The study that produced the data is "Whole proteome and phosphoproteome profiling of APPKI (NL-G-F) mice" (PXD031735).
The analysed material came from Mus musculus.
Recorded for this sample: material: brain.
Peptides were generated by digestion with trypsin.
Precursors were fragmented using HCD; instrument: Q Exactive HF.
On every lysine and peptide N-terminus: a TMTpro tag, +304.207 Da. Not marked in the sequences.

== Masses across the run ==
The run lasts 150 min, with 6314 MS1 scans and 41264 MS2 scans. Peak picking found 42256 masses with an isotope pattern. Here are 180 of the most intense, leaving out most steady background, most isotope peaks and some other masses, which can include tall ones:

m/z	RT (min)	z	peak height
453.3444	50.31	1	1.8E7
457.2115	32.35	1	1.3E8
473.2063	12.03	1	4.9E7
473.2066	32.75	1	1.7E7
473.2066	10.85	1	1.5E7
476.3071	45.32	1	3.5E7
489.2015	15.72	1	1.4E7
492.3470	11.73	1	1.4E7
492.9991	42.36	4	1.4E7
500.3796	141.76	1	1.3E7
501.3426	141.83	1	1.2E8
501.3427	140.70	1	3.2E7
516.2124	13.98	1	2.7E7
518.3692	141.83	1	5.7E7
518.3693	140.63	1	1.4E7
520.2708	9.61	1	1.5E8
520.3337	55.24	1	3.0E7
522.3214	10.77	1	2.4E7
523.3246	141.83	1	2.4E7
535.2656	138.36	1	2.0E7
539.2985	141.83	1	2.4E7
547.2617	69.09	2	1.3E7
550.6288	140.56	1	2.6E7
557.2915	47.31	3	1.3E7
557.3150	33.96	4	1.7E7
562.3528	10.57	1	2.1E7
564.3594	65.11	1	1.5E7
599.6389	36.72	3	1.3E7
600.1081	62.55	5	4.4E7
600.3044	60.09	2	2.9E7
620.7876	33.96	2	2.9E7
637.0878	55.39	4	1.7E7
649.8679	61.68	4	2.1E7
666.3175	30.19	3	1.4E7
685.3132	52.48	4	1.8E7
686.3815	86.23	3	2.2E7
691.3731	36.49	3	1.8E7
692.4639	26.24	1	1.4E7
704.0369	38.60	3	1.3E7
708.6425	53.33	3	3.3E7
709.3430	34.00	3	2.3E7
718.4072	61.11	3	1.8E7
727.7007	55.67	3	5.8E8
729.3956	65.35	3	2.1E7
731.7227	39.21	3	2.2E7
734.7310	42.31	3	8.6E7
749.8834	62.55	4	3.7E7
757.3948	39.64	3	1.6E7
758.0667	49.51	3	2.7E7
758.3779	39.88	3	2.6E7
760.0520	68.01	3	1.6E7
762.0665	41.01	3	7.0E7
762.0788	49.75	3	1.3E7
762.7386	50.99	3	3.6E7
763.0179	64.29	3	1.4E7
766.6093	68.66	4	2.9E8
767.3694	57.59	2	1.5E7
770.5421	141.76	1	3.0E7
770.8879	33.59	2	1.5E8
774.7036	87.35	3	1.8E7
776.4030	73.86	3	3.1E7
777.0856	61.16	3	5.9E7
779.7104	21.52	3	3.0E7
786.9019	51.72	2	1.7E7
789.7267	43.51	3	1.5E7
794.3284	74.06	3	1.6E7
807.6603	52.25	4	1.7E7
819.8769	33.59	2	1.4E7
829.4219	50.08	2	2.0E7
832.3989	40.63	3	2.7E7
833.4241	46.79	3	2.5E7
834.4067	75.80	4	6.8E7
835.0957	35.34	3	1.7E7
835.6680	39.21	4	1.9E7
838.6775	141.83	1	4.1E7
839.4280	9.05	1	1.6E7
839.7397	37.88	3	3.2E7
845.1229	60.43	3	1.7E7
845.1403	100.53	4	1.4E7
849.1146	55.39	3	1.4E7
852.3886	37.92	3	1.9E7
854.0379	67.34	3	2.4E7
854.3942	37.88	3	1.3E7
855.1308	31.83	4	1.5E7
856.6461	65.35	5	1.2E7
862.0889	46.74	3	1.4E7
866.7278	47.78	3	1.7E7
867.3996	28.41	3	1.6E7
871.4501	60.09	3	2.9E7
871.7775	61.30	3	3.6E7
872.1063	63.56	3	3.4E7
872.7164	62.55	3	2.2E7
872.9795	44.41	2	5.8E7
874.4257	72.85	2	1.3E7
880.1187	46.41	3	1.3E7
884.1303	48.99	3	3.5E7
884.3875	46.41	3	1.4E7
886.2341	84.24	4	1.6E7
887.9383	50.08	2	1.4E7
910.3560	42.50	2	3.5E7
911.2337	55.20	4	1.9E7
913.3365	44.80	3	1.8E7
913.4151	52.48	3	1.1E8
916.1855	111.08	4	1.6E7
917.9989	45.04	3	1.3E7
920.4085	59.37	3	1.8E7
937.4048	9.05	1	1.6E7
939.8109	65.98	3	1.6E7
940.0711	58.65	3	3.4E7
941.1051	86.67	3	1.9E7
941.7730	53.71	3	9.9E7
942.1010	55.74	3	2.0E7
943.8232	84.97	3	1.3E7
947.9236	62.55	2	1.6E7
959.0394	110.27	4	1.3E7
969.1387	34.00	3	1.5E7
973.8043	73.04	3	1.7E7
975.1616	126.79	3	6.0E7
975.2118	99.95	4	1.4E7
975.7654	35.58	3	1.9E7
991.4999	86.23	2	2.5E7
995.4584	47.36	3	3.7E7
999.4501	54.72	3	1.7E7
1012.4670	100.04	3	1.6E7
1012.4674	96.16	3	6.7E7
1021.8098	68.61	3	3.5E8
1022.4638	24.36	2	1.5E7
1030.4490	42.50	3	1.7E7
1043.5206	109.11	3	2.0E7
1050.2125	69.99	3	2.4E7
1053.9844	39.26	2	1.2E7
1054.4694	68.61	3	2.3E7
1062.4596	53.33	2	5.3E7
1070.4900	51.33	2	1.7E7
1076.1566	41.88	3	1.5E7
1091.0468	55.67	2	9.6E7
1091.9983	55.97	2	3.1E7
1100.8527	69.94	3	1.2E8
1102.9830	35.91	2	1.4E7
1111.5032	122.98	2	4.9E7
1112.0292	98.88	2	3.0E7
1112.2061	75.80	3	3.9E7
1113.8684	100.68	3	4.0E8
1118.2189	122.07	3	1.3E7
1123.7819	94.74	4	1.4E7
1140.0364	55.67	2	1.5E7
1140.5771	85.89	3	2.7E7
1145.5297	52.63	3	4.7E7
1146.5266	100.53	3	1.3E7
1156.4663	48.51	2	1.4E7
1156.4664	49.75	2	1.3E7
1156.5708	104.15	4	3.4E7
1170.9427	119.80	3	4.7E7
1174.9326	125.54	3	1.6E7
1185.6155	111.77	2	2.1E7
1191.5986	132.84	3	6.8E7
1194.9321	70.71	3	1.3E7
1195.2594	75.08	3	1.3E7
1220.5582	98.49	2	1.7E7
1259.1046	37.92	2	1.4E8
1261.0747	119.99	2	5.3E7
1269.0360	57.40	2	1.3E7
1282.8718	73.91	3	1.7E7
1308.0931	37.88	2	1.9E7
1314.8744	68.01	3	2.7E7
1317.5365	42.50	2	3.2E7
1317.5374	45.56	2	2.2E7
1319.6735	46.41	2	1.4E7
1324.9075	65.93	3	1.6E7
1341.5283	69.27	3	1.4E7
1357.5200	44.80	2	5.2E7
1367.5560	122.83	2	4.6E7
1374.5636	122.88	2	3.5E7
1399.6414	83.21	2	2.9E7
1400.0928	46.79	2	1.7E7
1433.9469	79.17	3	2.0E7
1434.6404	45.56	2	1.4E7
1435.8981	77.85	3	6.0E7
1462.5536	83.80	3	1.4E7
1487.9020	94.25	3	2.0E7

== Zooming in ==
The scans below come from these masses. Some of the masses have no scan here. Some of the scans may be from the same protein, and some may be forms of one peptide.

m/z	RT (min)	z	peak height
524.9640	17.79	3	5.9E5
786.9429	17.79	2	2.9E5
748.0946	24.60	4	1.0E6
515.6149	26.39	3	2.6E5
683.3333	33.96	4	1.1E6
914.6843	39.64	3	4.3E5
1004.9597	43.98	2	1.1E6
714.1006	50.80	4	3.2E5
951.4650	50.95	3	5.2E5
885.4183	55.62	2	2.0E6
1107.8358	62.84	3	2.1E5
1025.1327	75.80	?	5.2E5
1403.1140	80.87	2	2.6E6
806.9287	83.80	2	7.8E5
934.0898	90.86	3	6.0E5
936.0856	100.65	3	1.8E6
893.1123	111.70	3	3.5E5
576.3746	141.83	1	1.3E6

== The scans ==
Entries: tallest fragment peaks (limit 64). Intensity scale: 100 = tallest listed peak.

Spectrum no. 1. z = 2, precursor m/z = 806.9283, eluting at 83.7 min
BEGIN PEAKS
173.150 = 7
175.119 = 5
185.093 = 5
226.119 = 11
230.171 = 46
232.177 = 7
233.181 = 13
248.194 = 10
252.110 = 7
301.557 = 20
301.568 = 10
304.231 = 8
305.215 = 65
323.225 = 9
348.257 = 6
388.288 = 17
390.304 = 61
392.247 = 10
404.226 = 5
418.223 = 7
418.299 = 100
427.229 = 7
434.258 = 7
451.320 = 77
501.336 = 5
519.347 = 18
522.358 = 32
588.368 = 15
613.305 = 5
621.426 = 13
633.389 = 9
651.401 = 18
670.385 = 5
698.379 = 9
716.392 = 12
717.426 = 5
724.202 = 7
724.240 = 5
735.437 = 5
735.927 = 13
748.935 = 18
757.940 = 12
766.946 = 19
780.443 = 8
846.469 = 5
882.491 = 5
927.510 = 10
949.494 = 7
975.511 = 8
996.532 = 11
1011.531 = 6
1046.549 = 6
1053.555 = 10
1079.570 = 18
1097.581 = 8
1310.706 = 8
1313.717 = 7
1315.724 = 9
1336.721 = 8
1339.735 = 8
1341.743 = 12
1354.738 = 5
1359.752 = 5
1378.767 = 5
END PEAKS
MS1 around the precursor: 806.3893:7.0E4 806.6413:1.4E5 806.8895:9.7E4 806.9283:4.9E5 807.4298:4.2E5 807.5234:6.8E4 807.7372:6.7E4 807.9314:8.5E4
Annotated peaks: y1 451.320 | y2 522.358 | y3 651.401 | y4 780.443 | y5 927.510 | b1 418.299 | b2 519.347 | y3-H2O 633.389 | y6-H3PO4 996.532 | y7-H3PO4 1097.581 | b2-H2O 501.336 | b3-H3PO4 588.368 | b4-H3PO4 735.437 | a1 390.304 | p-H3PO4^2+ 757.940 | cleaved tag 305.215
Assignment: ITS(+79.97)FEEAK (99%)

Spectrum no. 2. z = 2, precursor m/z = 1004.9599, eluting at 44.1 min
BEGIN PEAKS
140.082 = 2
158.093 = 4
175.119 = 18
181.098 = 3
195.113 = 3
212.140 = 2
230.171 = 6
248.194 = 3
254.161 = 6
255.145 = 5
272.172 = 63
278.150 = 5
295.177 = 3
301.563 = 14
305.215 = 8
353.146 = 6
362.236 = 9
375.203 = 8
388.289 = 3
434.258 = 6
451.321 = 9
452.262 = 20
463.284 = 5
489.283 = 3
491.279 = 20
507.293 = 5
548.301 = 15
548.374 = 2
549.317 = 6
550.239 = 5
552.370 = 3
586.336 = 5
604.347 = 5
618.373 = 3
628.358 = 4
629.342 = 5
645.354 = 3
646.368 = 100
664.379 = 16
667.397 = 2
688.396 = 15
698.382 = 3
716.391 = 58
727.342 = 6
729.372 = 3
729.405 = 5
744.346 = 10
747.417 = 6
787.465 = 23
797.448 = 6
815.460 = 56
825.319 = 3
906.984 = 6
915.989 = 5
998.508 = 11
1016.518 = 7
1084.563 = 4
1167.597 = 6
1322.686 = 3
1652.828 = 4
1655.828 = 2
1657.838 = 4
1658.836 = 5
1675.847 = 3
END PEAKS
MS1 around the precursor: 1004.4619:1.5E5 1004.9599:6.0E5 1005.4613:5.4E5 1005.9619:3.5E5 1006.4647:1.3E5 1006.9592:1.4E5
Annotated peaks: y1 175.119 | y2 272.172 | y4 550.239 | y6 744.346 | b1 362.236 | b2 491.279 | b3 548.301 | b4 645.354 | b5 716.391 | b6 815.460 | b9 1084.563 | y1-NH3 158.093 | y2-H2O 254.161 | y2-NH3 255.145 | y4-H3PO4 452.262 | y5-H3PO4 549.317 | y6-H3PO4 646.368 | b5-H2O 698.382 | b6-H2O 797.448 | b10-H3PO4 1167.597 | a2 463.284 | a5 688.396 | a6 787.465 | internal PP 195.113 | cleaved tag 305.215
Assignment: GEGPAVPGDT(+79.97)PPPT(+79.97)PR (99%)

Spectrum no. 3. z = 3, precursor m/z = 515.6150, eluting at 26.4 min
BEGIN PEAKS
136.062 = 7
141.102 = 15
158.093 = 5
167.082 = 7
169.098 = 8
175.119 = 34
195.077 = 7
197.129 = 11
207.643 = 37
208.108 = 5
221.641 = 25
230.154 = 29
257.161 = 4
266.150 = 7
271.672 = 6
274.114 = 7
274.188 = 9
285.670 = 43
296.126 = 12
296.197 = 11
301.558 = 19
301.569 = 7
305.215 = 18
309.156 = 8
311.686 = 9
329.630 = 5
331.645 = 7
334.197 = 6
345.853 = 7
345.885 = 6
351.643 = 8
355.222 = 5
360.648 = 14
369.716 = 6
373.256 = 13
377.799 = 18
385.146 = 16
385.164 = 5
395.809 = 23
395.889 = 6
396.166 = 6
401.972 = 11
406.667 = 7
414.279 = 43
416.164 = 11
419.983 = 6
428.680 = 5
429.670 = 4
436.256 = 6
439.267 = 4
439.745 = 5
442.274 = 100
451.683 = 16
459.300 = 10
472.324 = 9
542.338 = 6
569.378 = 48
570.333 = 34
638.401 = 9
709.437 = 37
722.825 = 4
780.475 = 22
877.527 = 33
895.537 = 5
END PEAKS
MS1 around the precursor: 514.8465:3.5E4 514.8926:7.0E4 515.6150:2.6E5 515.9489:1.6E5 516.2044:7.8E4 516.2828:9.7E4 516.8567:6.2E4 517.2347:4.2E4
Annotated peaks: y1 175.119 | y2 274.188 | y3 373.256 | y4 472.324 | y5 569.378 | b1 442.274 | b1^2+ 221.641 | b2 570.333 | b2^2+ 285.670 | b3^2+ 334.197 | b4^2+ 369.716 | y1-NH3 158.093 | y2-NH3 257.161 | y6-H3PO4 638.401 | y7-H3PO4 709.437 | y7-H3PO4^2+ 355.222 | y8-H3PO4 780.475 | y9-H3PO4 877.527 | y9-H3PO4^2+ 439.267 | b6-H3PO4^2+ 439.745 | a1 414.279 | a2 542.338 | internal PA-CO 141.102 | internal PA 169.098 | internal PV 197.129 | internal PVV 296.197 | cleaved tag 305.215
Assignment: HQPAAS(+79.97)PVVVR (99%)

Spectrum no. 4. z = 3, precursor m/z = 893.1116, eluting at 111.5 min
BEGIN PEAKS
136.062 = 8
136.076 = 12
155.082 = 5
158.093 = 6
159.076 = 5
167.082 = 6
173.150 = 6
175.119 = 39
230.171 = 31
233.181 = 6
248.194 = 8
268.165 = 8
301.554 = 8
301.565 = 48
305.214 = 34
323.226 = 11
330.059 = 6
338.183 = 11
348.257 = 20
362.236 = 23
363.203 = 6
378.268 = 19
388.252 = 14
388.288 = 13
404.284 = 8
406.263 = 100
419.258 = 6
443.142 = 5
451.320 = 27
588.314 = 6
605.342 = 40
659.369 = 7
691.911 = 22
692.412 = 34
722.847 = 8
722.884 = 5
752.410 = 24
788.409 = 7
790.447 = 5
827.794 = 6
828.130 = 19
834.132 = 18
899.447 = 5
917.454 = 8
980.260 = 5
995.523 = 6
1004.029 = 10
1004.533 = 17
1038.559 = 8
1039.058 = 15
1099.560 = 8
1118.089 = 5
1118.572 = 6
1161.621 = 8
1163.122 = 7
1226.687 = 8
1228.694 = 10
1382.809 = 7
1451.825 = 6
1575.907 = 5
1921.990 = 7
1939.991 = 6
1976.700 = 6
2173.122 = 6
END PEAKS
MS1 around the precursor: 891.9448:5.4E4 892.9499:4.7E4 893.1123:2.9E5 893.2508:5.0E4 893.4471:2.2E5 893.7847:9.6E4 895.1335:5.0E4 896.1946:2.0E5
Annotated peaks: y1 175.119 | y2 338.183 | y5 605.342 | y6 752.410 | y9 1382.809 | y9^2+ 691.911 | b1 406.263 | y1-NH3 158.093 | y5-NH3 588.314 | y10-H3PO4 1451.825 | b4-H3PO4 659.369 | b5-H3PO4 788.409 | b6-H3PO4 917.454 | a1 378.268 | internal PGL 268.165 | immonium Y 136.076 | cleaved tag 305.214 | y9^2+ M+1 692.412
Assignment: TPSS(+79.97)EEIS(+79.97)PTKFPGLYR (55%); alternatively TPS(+79.97)SEEIS(+79.97)PTKFPGLYR (45%)
The peaks do not settle the modification site.

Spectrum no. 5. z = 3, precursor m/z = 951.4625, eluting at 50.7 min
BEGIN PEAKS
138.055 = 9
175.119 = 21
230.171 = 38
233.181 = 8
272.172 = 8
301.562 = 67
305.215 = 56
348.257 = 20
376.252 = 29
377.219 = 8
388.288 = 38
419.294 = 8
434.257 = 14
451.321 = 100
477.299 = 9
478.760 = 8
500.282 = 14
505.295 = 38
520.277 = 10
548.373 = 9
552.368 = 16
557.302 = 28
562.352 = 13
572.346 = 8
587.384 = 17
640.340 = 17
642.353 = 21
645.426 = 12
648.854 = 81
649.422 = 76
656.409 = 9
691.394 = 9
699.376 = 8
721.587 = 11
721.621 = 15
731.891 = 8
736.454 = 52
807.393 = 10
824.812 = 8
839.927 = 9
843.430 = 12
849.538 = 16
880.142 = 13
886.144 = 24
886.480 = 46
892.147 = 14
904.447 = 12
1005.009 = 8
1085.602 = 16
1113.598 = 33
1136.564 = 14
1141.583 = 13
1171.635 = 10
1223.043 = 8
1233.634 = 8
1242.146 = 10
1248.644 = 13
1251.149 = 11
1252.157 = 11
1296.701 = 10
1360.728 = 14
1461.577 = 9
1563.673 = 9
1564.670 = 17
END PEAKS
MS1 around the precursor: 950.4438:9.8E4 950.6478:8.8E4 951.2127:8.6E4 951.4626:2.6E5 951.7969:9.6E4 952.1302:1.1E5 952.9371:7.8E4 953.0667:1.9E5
Annotated peaks: y1 451.321 | y2 552.368 | y3 649.422 | y4 736.454 | y5 849.538 | b1 376.252 | b2 505.295 | b3 642.353 | b4 699.376 | b6 843.430 | b7^2+ 478.760 | y10-H3PO4 1360.728 | b8-H2O^2+ 520.277 | b10-H3PO4 1296.701 | b10-H3PO4^2+ 648.854 | a1 348.257 | a2 477.299 | cleaved tag 305.215
Assignment: AEHGSGLTRT(+79.97)PSS(+79.97)EEISPTK (45%); alternatively AEHGSGLTRT(+79.97)PS(+79.97)SEEISPTK (45%)
The peaks do not settle the modification site.

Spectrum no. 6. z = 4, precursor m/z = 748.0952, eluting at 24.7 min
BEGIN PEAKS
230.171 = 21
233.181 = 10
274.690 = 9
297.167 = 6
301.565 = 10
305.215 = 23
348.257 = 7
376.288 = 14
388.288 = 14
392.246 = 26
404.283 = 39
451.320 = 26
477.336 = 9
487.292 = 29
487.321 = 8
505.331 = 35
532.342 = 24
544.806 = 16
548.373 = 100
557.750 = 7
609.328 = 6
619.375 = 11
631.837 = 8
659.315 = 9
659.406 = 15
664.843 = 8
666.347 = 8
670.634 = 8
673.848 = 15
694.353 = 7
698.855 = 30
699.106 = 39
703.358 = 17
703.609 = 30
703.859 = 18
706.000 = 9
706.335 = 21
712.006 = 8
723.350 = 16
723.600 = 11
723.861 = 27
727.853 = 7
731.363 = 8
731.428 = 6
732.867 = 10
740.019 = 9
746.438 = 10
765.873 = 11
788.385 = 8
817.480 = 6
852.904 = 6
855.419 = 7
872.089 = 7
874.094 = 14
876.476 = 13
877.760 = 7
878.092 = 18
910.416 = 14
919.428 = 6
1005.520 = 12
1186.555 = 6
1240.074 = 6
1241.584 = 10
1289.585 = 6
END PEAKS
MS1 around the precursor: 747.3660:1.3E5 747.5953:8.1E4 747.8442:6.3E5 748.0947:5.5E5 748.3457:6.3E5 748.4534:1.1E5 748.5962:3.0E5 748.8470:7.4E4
Annotated peaks: y1 451.320 | y2 548.373 | y2^2+ 274.690 | b1 404.283 | b2 532.342 | b3 619.375 | b5 876.476 | b6 1005.520 | b8^2+ 631.837 | y3-H2O 659.406 | y4-H3PO4 746.438 | y5-H3PO4 817.480 | y6-H3PO4^2+ 487.292 | y7-H3PO4^2+ 544.806 | y8-H3PO4^2+ 609.328 | y9-H3PO4^2+ 673.848 | y10-H3PO4^2+ 731.363 | b9-H3PO4^2+ 666.347 | b9-H2O^2+ 706.335 | b10-H3PO4^2+ 723.861 | b11-H3PO4^2+ 788.385 | b12-H3PO4^2+ 852.904 | b13-H3PO4^2+ 910.416 | a1 376.288 | p-H3PO4^4+ 723.350 | cleaved tag 305.215 | p-H3PO4^4+ M+1 723.600
Assignment: VQSQEETRS(+79.97)DEEDRAS(+79.97)EPK via the M+1 peak (90%); alternatively VQSQEET(+79.97)RSDEEDRAS(+79.97)EPK via the M+1 peak (5%)
The peaks do not settle the modification site.

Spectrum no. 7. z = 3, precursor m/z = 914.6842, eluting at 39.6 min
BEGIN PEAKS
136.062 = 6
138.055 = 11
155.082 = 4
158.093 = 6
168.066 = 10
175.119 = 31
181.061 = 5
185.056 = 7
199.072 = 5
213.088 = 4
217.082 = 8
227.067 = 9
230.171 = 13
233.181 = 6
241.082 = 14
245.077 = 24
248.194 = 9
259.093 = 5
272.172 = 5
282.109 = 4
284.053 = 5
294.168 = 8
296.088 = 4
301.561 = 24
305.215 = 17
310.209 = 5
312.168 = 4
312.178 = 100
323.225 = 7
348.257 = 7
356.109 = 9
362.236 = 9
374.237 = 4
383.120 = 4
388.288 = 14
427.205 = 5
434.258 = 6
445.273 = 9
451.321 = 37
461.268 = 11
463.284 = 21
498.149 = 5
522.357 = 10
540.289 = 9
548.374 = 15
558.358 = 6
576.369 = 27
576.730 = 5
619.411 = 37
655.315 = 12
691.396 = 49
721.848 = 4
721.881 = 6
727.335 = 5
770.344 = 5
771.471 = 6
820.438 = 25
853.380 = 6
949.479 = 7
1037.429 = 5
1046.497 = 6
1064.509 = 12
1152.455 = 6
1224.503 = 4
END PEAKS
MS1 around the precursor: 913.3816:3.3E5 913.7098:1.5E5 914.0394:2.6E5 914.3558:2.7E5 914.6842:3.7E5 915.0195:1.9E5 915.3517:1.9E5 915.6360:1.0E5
Annotated peaks: y1 175.119 | y2 312.178 | y3 427.205 | y4 540.289 | y5 655.315 | y6 770.344 | b1 362.236 | b2 463.284 | b3 576.369 | b4 691.396 | b5 820.438 | b6 949.479 | b7 1064.509 | y1-NH3 158.093 | y2-H2O 294.168 | y7-H3PO4 853.380 | b2-H2O 445.273 | b3-H2O 558.358 | b7-H2O 1046.497 | a3 548.374 | internal DE-CO 217.082 | internal DE-H2O 227.067 | internal EE-H2O 241.082 | internal DE 245.077 | internal EE 259.093 | cleaved tag 305.215
Assignment: GTLDEEDEEADS(+79.97)DT(+79.97)DDIDHR via the M+1 peak (99%)

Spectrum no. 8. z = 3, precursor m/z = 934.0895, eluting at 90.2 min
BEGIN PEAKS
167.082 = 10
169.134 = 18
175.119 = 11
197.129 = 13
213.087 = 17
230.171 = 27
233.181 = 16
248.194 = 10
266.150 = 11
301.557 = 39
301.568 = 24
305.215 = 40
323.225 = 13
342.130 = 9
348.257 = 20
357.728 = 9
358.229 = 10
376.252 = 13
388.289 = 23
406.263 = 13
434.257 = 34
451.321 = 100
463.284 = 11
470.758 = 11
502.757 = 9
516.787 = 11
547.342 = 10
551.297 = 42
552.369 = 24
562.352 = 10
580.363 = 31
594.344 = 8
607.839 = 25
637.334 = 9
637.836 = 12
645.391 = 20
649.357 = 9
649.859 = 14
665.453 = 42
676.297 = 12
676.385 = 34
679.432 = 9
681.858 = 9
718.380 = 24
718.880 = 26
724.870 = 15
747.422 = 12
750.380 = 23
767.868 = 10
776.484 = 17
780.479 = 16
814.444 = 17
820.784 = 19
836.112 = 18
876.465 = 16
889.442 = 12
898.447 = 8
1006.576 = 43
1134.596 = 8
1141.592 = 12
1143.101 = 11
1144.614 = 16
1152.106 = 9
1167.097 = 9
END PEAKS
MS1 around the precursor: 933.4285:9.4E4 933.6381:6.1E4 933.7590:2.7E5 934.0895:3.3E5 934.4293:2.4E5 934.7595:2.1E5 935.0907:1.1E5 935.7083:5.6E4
Annotated peaks: -
Assignment: none found

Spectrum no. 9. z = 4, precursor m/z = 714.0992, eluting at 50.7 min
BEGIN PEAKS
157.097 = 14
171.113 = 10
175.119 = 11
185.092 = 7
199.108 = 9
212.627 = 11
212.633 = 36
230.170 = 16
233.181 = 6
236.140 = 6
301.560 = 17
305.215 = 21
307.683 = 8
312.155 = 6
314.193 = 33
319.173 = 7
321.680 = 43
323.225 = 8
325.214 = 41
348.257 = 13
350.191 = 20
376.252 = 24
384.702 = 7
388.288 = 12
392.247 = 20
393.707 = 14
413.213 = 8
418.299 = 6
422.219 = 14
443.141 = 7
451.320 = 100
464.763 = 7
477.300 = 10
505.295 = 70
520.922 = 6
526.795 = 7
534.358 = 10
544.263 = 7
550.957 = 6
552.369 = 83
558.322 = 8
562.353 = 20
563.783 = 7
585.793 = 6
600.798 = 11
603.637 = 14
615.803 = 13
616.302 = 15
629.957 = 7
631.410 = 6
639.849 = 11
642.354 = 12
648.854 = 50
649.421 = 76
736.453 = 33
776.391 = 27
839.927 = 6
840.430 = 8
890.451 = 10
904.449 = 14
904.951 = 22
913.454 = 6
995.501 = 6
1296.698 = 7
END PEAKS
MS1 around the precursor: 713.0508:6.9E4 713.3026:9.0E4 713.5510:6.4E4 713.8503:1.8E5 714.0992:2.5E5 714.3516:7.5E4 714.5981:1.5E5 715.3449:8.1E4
Annotated peaks: y1 451.320 | y2 552.369 | y3 649.421 | y3^2+ 325.214 | y4 736.453 | b1 376.252 | b2 505.295 | b3 642.354 | b3^2+ 321.680 | b4^2+ 350.191 | b5^2+ 393.707 | b6^2+ 422.219 | y2-H2O 534.358 | y3-H2O 631.410 | b5-H2O^2+ 384.702 | b6-H2O^2+ 413.213 | b10-H3PO4 1296.698 | b10-H3PO4^2+ 648.854 | a1 348.257 | a2 477.300 | internal SP-CO 157.097 | internal GL 171.113 | internal SP 185.092 | internal PT 199.108 | cleaved tag 305.215
Assignment: AEHGSGLTRT(+79.97)PS(+79.97)SEEISPTK via the M+1 peak (35%); alternatively AEHGSGLTRT(+79.97)PSS(+79.97)EEISPTK via the M+1 peak (30%); alternatively AEHGSGLTRT(+79.97)PSSEEIS(+79.97)PTK via the M+1 peak (15%); alternatively none of these (20%)
The peaks do not settle the modification site.

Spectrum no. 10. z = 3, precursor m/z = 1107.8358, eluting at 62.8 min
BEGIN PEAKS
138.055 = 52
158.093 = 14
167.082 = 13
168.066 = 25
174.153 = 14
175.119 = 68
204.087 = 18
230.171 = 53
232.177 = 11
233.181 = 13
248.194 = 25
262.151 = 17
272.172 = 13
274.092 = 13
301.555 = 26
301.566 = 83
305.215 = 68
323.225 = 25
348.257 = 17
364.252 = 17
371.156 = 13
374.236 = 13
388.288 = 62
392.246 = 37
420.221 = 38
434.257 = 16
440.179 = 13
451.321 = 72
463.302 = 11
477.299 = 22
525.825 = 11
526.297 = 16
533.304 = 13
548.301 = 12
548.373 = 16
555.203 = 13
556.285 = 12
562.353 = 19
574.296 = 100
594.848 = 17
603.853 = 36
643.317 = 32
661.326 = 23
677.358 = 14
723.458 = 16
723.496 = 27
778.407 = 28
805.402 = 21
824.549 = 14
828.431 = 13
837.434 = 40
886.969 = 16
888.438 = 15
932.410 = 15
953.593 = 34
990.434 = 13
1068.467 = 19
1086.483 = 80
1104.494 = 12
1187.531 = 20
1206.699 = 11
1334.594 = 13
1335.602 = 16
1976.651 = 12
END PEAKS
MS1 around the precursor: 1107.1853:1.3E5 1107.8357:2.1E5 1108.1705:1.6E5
Annotated peaks: y1 175.119 | y5 574.296 | b1 392.246 | b2 824.549 | b3 953.593 | b3^2+ 477.299 | b4^2+ 525.825 | y1-NH3 158.093 | y5-H2O 556.285 | y6-H3PO4 643.317 | y9-H3PO4 932.410 | y11-H3PO4 1086.483 | y12-H3PO4 1187.531 | y13-H3PO4 1334.594 | b6-H3PO4 1206.699 | b6-H3PO4^2+ 603.853 | a1 364.252 | internal PGTD 371.156 | cleaved tag 305.215 | y13-H3PO4 M+1 1335.602
Assignment: SKEPSS(+79.97)PGTDDVFTPGSSDS(+79.97)PSSQR via the M+1 peak (40%); alternatively SKEPSS(+79.97)PGTDDVFTPGSS(+79.97)DSPSSQR via the M+1 peak (15%); alternatively SKEPSS(+79.97)PGTDDVFTPGS(+79.97)SDSPSSQR via the M+1 peak (15%); alternatively SKEPSS(+79.97)PGTDDVFT(+79.97)PGSSDSPSSQR via the M+1 peak (10%); alternatively none of these (20%)
The peaks do not settle the modification site.

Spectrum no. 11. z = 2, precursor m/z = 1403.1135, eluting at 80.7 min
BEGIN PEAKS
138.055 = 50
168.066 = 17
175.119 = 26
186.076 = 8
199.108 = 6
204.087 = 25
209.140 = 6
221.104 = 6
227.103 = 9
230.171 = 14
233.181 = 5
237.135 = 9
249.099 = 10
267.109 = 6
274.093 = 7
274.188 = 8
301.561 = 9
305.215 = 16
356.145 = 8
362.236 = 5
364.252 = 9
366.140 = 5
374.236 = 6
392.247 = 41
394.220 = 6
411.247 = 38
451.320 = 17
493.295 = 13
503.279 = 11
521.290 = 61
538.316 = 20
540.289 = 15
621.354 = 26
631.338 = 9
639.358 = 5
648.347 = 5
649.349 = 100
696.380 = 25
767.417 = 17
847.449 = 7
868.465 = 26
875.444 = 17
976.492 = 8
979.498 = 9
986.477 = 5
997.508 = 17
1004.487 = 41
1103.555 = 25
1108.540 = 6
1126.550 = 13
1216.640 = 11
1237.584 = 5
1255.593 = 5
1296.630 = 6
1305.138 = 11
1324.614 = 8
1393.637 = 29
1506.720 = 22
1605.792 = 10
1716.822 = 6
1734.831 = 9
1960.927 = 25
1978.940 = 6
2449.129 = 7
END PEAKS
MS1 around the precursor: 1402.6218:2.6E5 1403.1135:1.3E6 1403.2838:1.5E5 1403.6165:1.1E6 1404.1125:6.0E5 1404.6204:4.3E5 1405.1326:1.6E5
Annotated peaks: y1 175.119 | y2 274.188 | y3 411.247 | y4 540.289 | y5 639.358 | y6 696.380 | y7 767.417 | y8 868.465 | y9 997.508 | y10 1126.550 | y11 1255.593 | b1 392.247 | b2 521.290 | b3 649.349 | b5 875.444 | b6 1004.487 | b7 1103.555 | b8 1216.640 | y3-NH3 394.220 | y9-H2O 979.498 | y10-H2O 1108.540 | y11-H2O 1237.584 | y12-H3PO4 1324.614 | b2-H2O 503.279 | b3-H2O 631.338 | b6-H2O 986.477 | a1 364.252 | a2 493.295 | a3 621.354 | a5 847.449 | a6 976.492 | internal PE-CO 199.108 | internal HV-CO 209.140 | internal PE 227.103 | internal HV 237.135 | internal EH-H2O 249.099 | internal EH 267.109 | internal PEE 356.145 | cleaved tag 305.215
Assignment: SEQPEEVLS(+79.97)S(+79.97)EEETAGVEHVR (99%)

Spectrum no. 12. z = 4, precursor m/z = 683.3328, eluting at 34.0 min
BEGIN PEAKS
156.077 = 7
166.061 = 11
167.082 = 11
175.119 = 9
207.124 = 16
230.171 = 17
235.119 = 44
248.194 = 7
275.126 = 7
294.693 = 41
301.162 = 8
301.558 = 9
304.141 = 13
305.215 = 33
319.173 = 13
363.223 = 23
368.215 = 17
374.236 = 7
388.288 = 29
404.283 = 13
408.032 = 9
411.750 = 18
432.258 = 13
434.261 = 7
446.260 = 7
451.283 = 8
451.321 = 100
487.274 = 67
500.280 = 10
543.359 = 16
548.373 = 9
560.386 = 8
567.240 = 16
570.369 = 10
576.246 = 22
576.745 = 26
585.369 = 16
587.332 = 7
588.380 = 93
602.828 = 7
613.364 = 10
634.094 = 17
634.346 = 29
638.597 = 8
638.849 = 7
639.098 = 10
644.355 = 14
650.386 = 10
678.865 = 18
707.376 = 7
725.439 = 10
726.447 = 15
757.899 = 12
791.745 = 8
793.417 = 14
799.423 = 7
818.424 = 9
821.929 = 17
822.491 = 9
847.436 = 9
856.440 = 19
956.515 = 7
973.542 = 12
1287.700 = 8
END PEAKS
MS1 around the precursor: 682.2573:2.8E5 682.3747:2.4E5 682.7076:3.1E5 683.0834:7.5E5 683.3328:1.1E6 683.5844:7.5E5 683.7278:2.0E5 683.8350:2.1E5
Annotated peaks: y1 451.321 | y2 588.380 | y2^2+ 294.693 | y3 725.439 | y3^2+ 363.223 | y4 822.491 | y4^2+ 411.750 | b1 404.283 | b2 560.386 | b6 973.542 | b6^2+ 487.274 | b8^2+ 587.332 | b9 1287.700 | b9^2+ 644.355 | y2-H2O 570.369 | y5-H3PO4^2+ 446.260 | b2-NH3 543.359 | b6-NH3 956.515 | b10-H3PO4^2+ 678.865 | b12-H3PO4^2+ 757.899 | b13-H3PO4^2+ 821.929 | internal PH-CO 207.124 | internal PH 235.119 | internal HH 275.126 | cleaved tag 305.215 | y3 M+1 726.447
Assignment: VRPNSDLSNS(+79.97)TGQS(+79.97)PHHK via the M+1 peak (90%); alternatively VRPNSDLSNST(+79.97)GQS(+79.97)PHHK via the M+1 peak (5%)
The peaks do not settle the modification site.

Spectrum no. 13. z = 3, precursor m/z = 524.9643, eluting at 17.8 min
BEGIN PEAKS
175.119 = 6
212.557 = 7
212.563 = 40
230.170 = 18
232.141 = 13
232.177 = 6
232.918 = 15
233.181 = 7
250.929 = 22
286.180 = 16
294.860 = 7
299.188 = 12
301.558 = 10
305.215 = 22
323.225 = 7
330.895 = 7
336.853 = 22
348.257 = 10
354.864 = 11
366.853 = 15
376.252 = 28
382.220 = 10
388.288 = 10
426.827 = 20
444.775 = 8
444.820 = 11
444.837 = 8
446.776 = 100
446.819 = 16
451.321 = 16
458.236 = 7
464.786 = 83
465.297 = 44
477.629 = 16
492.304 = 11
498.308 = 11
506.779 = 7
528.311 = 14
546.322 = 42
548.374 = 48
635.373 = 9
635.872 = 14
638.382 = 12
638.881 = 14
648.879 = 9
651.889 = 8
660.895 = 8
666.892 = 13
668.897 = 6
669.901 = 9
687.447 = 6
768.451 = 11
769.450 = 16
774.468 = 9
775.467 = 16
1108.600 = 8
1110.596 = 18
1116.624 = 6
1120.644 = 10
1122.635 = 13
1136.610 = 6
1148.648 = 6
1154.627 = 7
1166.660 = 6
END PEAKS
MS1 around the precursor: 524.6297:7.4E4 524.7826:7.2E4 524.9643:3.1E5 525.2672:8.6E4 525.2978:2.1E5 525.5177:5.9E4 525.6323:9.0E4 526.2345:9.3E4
Annotated peaks: y1 451.321 | y2 548.374 | y5^2+ 465.297 | b1 376.252 | y3-NH3 687.447 | b3-H3PO4 546.322 | a1 348.257 | p-H3PO4^3+ 492.304 | internal PQR 382.220 | cleaved tag 305.215
Assignment: ATS(+79.97)PQRPK (90%); alternatively AT(+79.97)SPQRPK (10%)
The peaks do not settle the modification site.

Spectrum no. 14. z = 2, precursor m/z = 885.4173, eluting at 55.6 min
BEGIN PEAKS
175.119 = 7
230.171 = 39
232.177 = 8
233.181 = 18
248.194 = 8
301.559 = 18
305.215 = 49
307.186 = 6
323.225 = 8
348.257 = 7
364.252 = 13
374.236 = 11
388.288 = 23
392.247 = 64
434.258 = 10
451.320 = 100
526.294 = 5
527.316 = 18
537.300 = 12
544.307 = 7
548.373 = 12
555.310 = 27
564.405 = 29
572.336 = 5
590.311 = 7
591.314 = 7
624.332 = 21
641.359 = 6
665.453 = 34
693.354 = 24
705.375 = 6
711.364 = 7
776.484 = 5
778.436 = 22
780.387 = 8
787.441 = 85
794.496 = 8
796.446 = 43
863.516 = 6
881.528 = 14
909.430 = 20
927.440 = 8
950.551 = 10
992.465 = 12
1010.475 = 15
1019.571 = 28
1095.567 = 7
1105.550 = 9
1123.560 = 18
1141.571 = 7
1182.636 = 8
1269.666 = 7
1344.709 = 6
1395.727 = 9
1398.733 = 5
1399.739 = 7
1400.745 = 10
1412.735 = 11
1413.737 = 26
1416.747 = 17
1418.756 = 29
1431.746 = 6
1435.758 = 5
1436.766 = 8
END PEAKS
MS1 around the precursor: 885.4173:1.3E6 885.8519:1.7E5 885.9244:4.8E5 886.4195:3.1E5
Annotated peaks: y1 451.320 | y2 564.405 | y3 665.453 | y4 794.496 | b1 392.247 | b2 555.310 | y4-H2O 776.484 | y5-H3PO4 863.516 | y6-H3PO4 950.551 | b2-H2O 537.300 | b3-H3PO4 624.332 | b4-H3PO4 711.364 | a1 364.252 | a2 527.316 | cleaved tag 305.215
Assignment: SYS(+79.97)SS(+79.97)ETLK (70%); alternatively SYS(+79.97)S(+79.97)SETLK (25%)
The peaks do not settle the modification site.

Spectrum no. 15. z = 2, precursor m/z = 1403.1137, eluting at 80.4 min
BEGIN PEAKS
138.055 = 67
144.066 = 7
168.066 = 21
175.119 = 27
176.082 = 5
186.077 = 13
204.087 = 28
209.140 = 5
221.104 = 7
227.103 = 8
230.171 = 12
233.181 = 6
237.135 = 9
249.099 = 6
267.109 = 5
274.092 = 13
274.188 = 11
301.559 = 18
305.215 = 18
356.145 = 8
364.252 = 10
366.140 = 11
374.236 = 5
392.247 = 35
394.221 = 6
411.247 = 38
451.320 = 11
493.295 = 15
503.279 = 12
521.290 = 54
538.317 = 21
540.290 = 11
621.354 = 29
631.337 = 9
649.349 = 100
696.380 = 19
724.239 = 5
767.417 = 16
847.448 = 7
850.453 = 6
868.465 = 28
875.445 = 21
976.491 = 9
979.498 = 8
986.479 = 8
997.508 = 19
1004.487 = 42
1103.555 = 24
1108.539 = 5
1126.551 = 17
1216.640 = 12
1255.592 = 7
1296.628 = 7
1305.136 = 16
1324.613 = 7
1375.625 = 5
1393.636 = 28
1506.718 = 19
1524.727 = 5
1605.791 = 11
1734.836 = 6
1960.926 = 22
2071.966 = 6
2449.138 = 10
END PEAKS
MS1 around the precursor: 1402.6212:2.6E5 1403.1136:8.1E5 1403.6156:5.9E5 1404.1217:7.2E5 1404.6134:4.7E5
The same precursor as scan 11 and at about the same time. Recurring here: scan 11's y3, y4, y6, y7, y8, y9, y10 and y11.
Annotated peaks: y1 175.119 | y2 274.188 | y3 411.247 | y4 540.290 | y6 696.380 | y7 767.417 | y8 868.465 | y9 997.508 | y10 1126.551 | y11 1255.592 | b1 392.247 | b2 521.290 | b3 649.349 | b5 875.445 | b6 1004.487 | b7 1103.555 | b8 1216.640 | y3-NH3 394.221 | y8-H2O 850.453 | y9-H2O 979.498 | y10-H2O 1108.539 | y12-H3PO4 1324.613 | b2-H2O 503.279 | b3-H2O 631.337 | b6-H2O 986.479 | a1 364.252 | a2 493.295 | a3 621.354 | a5 847.448 | a6 976.491 | internal HV-CO 209.140 | internal PE 227.103 | internal HV 237.135 | internal EH-H2O 249.099 | internal EH 267.109 | internal PEE 356.145 | cleaved tag 305.215
Assignment: SEQPEEVLS(+79.97)S(+79.97)EEETAGVEHVR (99%)

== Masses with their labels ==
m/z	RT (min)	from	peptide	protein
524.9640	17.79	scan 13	ATS(+79.97)PQRPK (site uncertain)	Mobp
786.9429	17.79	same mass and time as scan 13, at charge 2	ATS(+79.97)PQRPK (site uncertain)	Mobp
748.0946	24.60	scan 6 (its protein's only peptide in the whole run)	VQSQEETRS(+79.97)DEEDRAS(+79.97)EPK via the M+1 peak (site uncertain)	Zc3h18 (rests on one peptide)
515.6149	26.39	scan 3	HQPAAS(+79.97)PVVVR	Mobp
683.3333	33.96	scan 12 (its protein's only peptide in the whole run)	VRPNSDLSNS(+79.97)TGQS(+79.97)PHHK via the M+1 peak (site uncertain)	Mark3 (rests on one peptide)
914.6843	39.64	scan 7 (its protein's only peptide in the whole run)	GTLDEEDEEADS(+79.97)DT(+79.97)DDIDHR via the M+1 peak	Gpn1 (rests on one peptide)
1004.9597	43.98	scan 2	GEGPAVPGDT(+79.97)PPPT(+79.97)PR	Ppfia3
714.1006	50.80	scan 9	AEHGSGLTRT(+79.97)PS(+79.97)SEEISPTK via the M+1 peak (site uncertain)	Ralbp1
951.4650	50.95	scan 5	AEHGSGLTRT(+79.97)PSS(+79.97)EEISPTK (site uncertain)	Ralbp1
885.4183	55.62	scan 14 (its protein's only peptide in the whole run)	SYS(+79.97)SS(+79.97)ETLK (site uncertain)	Tenm4 (or a close relative) (rests on one peptide)
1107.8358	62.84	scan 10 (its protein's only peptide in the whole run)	SKEPSS(+79.97)PGTDDVFTPGSSDS(+79.97)PSSQR via the M+1 peak (only a guess)	Slc9a1, if the peptide is right (rests on one peptide)
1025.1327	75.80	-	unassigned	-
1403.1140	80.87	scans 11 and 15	SEQPEEVLS(+79.97)S(+79.97)EEETAGVEHVR	Ptprn2
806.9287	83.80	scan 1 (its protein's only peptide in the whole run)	ITS(+79.97)FEEAK	Ppp3ca (rests on one peptide)
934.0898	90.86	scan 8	unassigned	-
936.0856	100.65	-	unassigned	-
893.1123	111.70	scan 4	TPSS(+79.97)EEIS(+79.97)PTKFPGLYR (site uncertain)	Ralbp1
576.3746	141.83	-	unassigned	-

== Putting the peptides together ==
- Scans 3 and 13: 2 peptides of Myelin-associated oligodendrocyte basic protein (Mobp, Q9D2P8). These scans cover residues 72-90 of its 170 residues.
- Scans 4, 5 and 9: 2 peptides of RalA-binding protein 1 (Ralbp1, Q62172). These scans cover residues 18-43 of its 648 residues.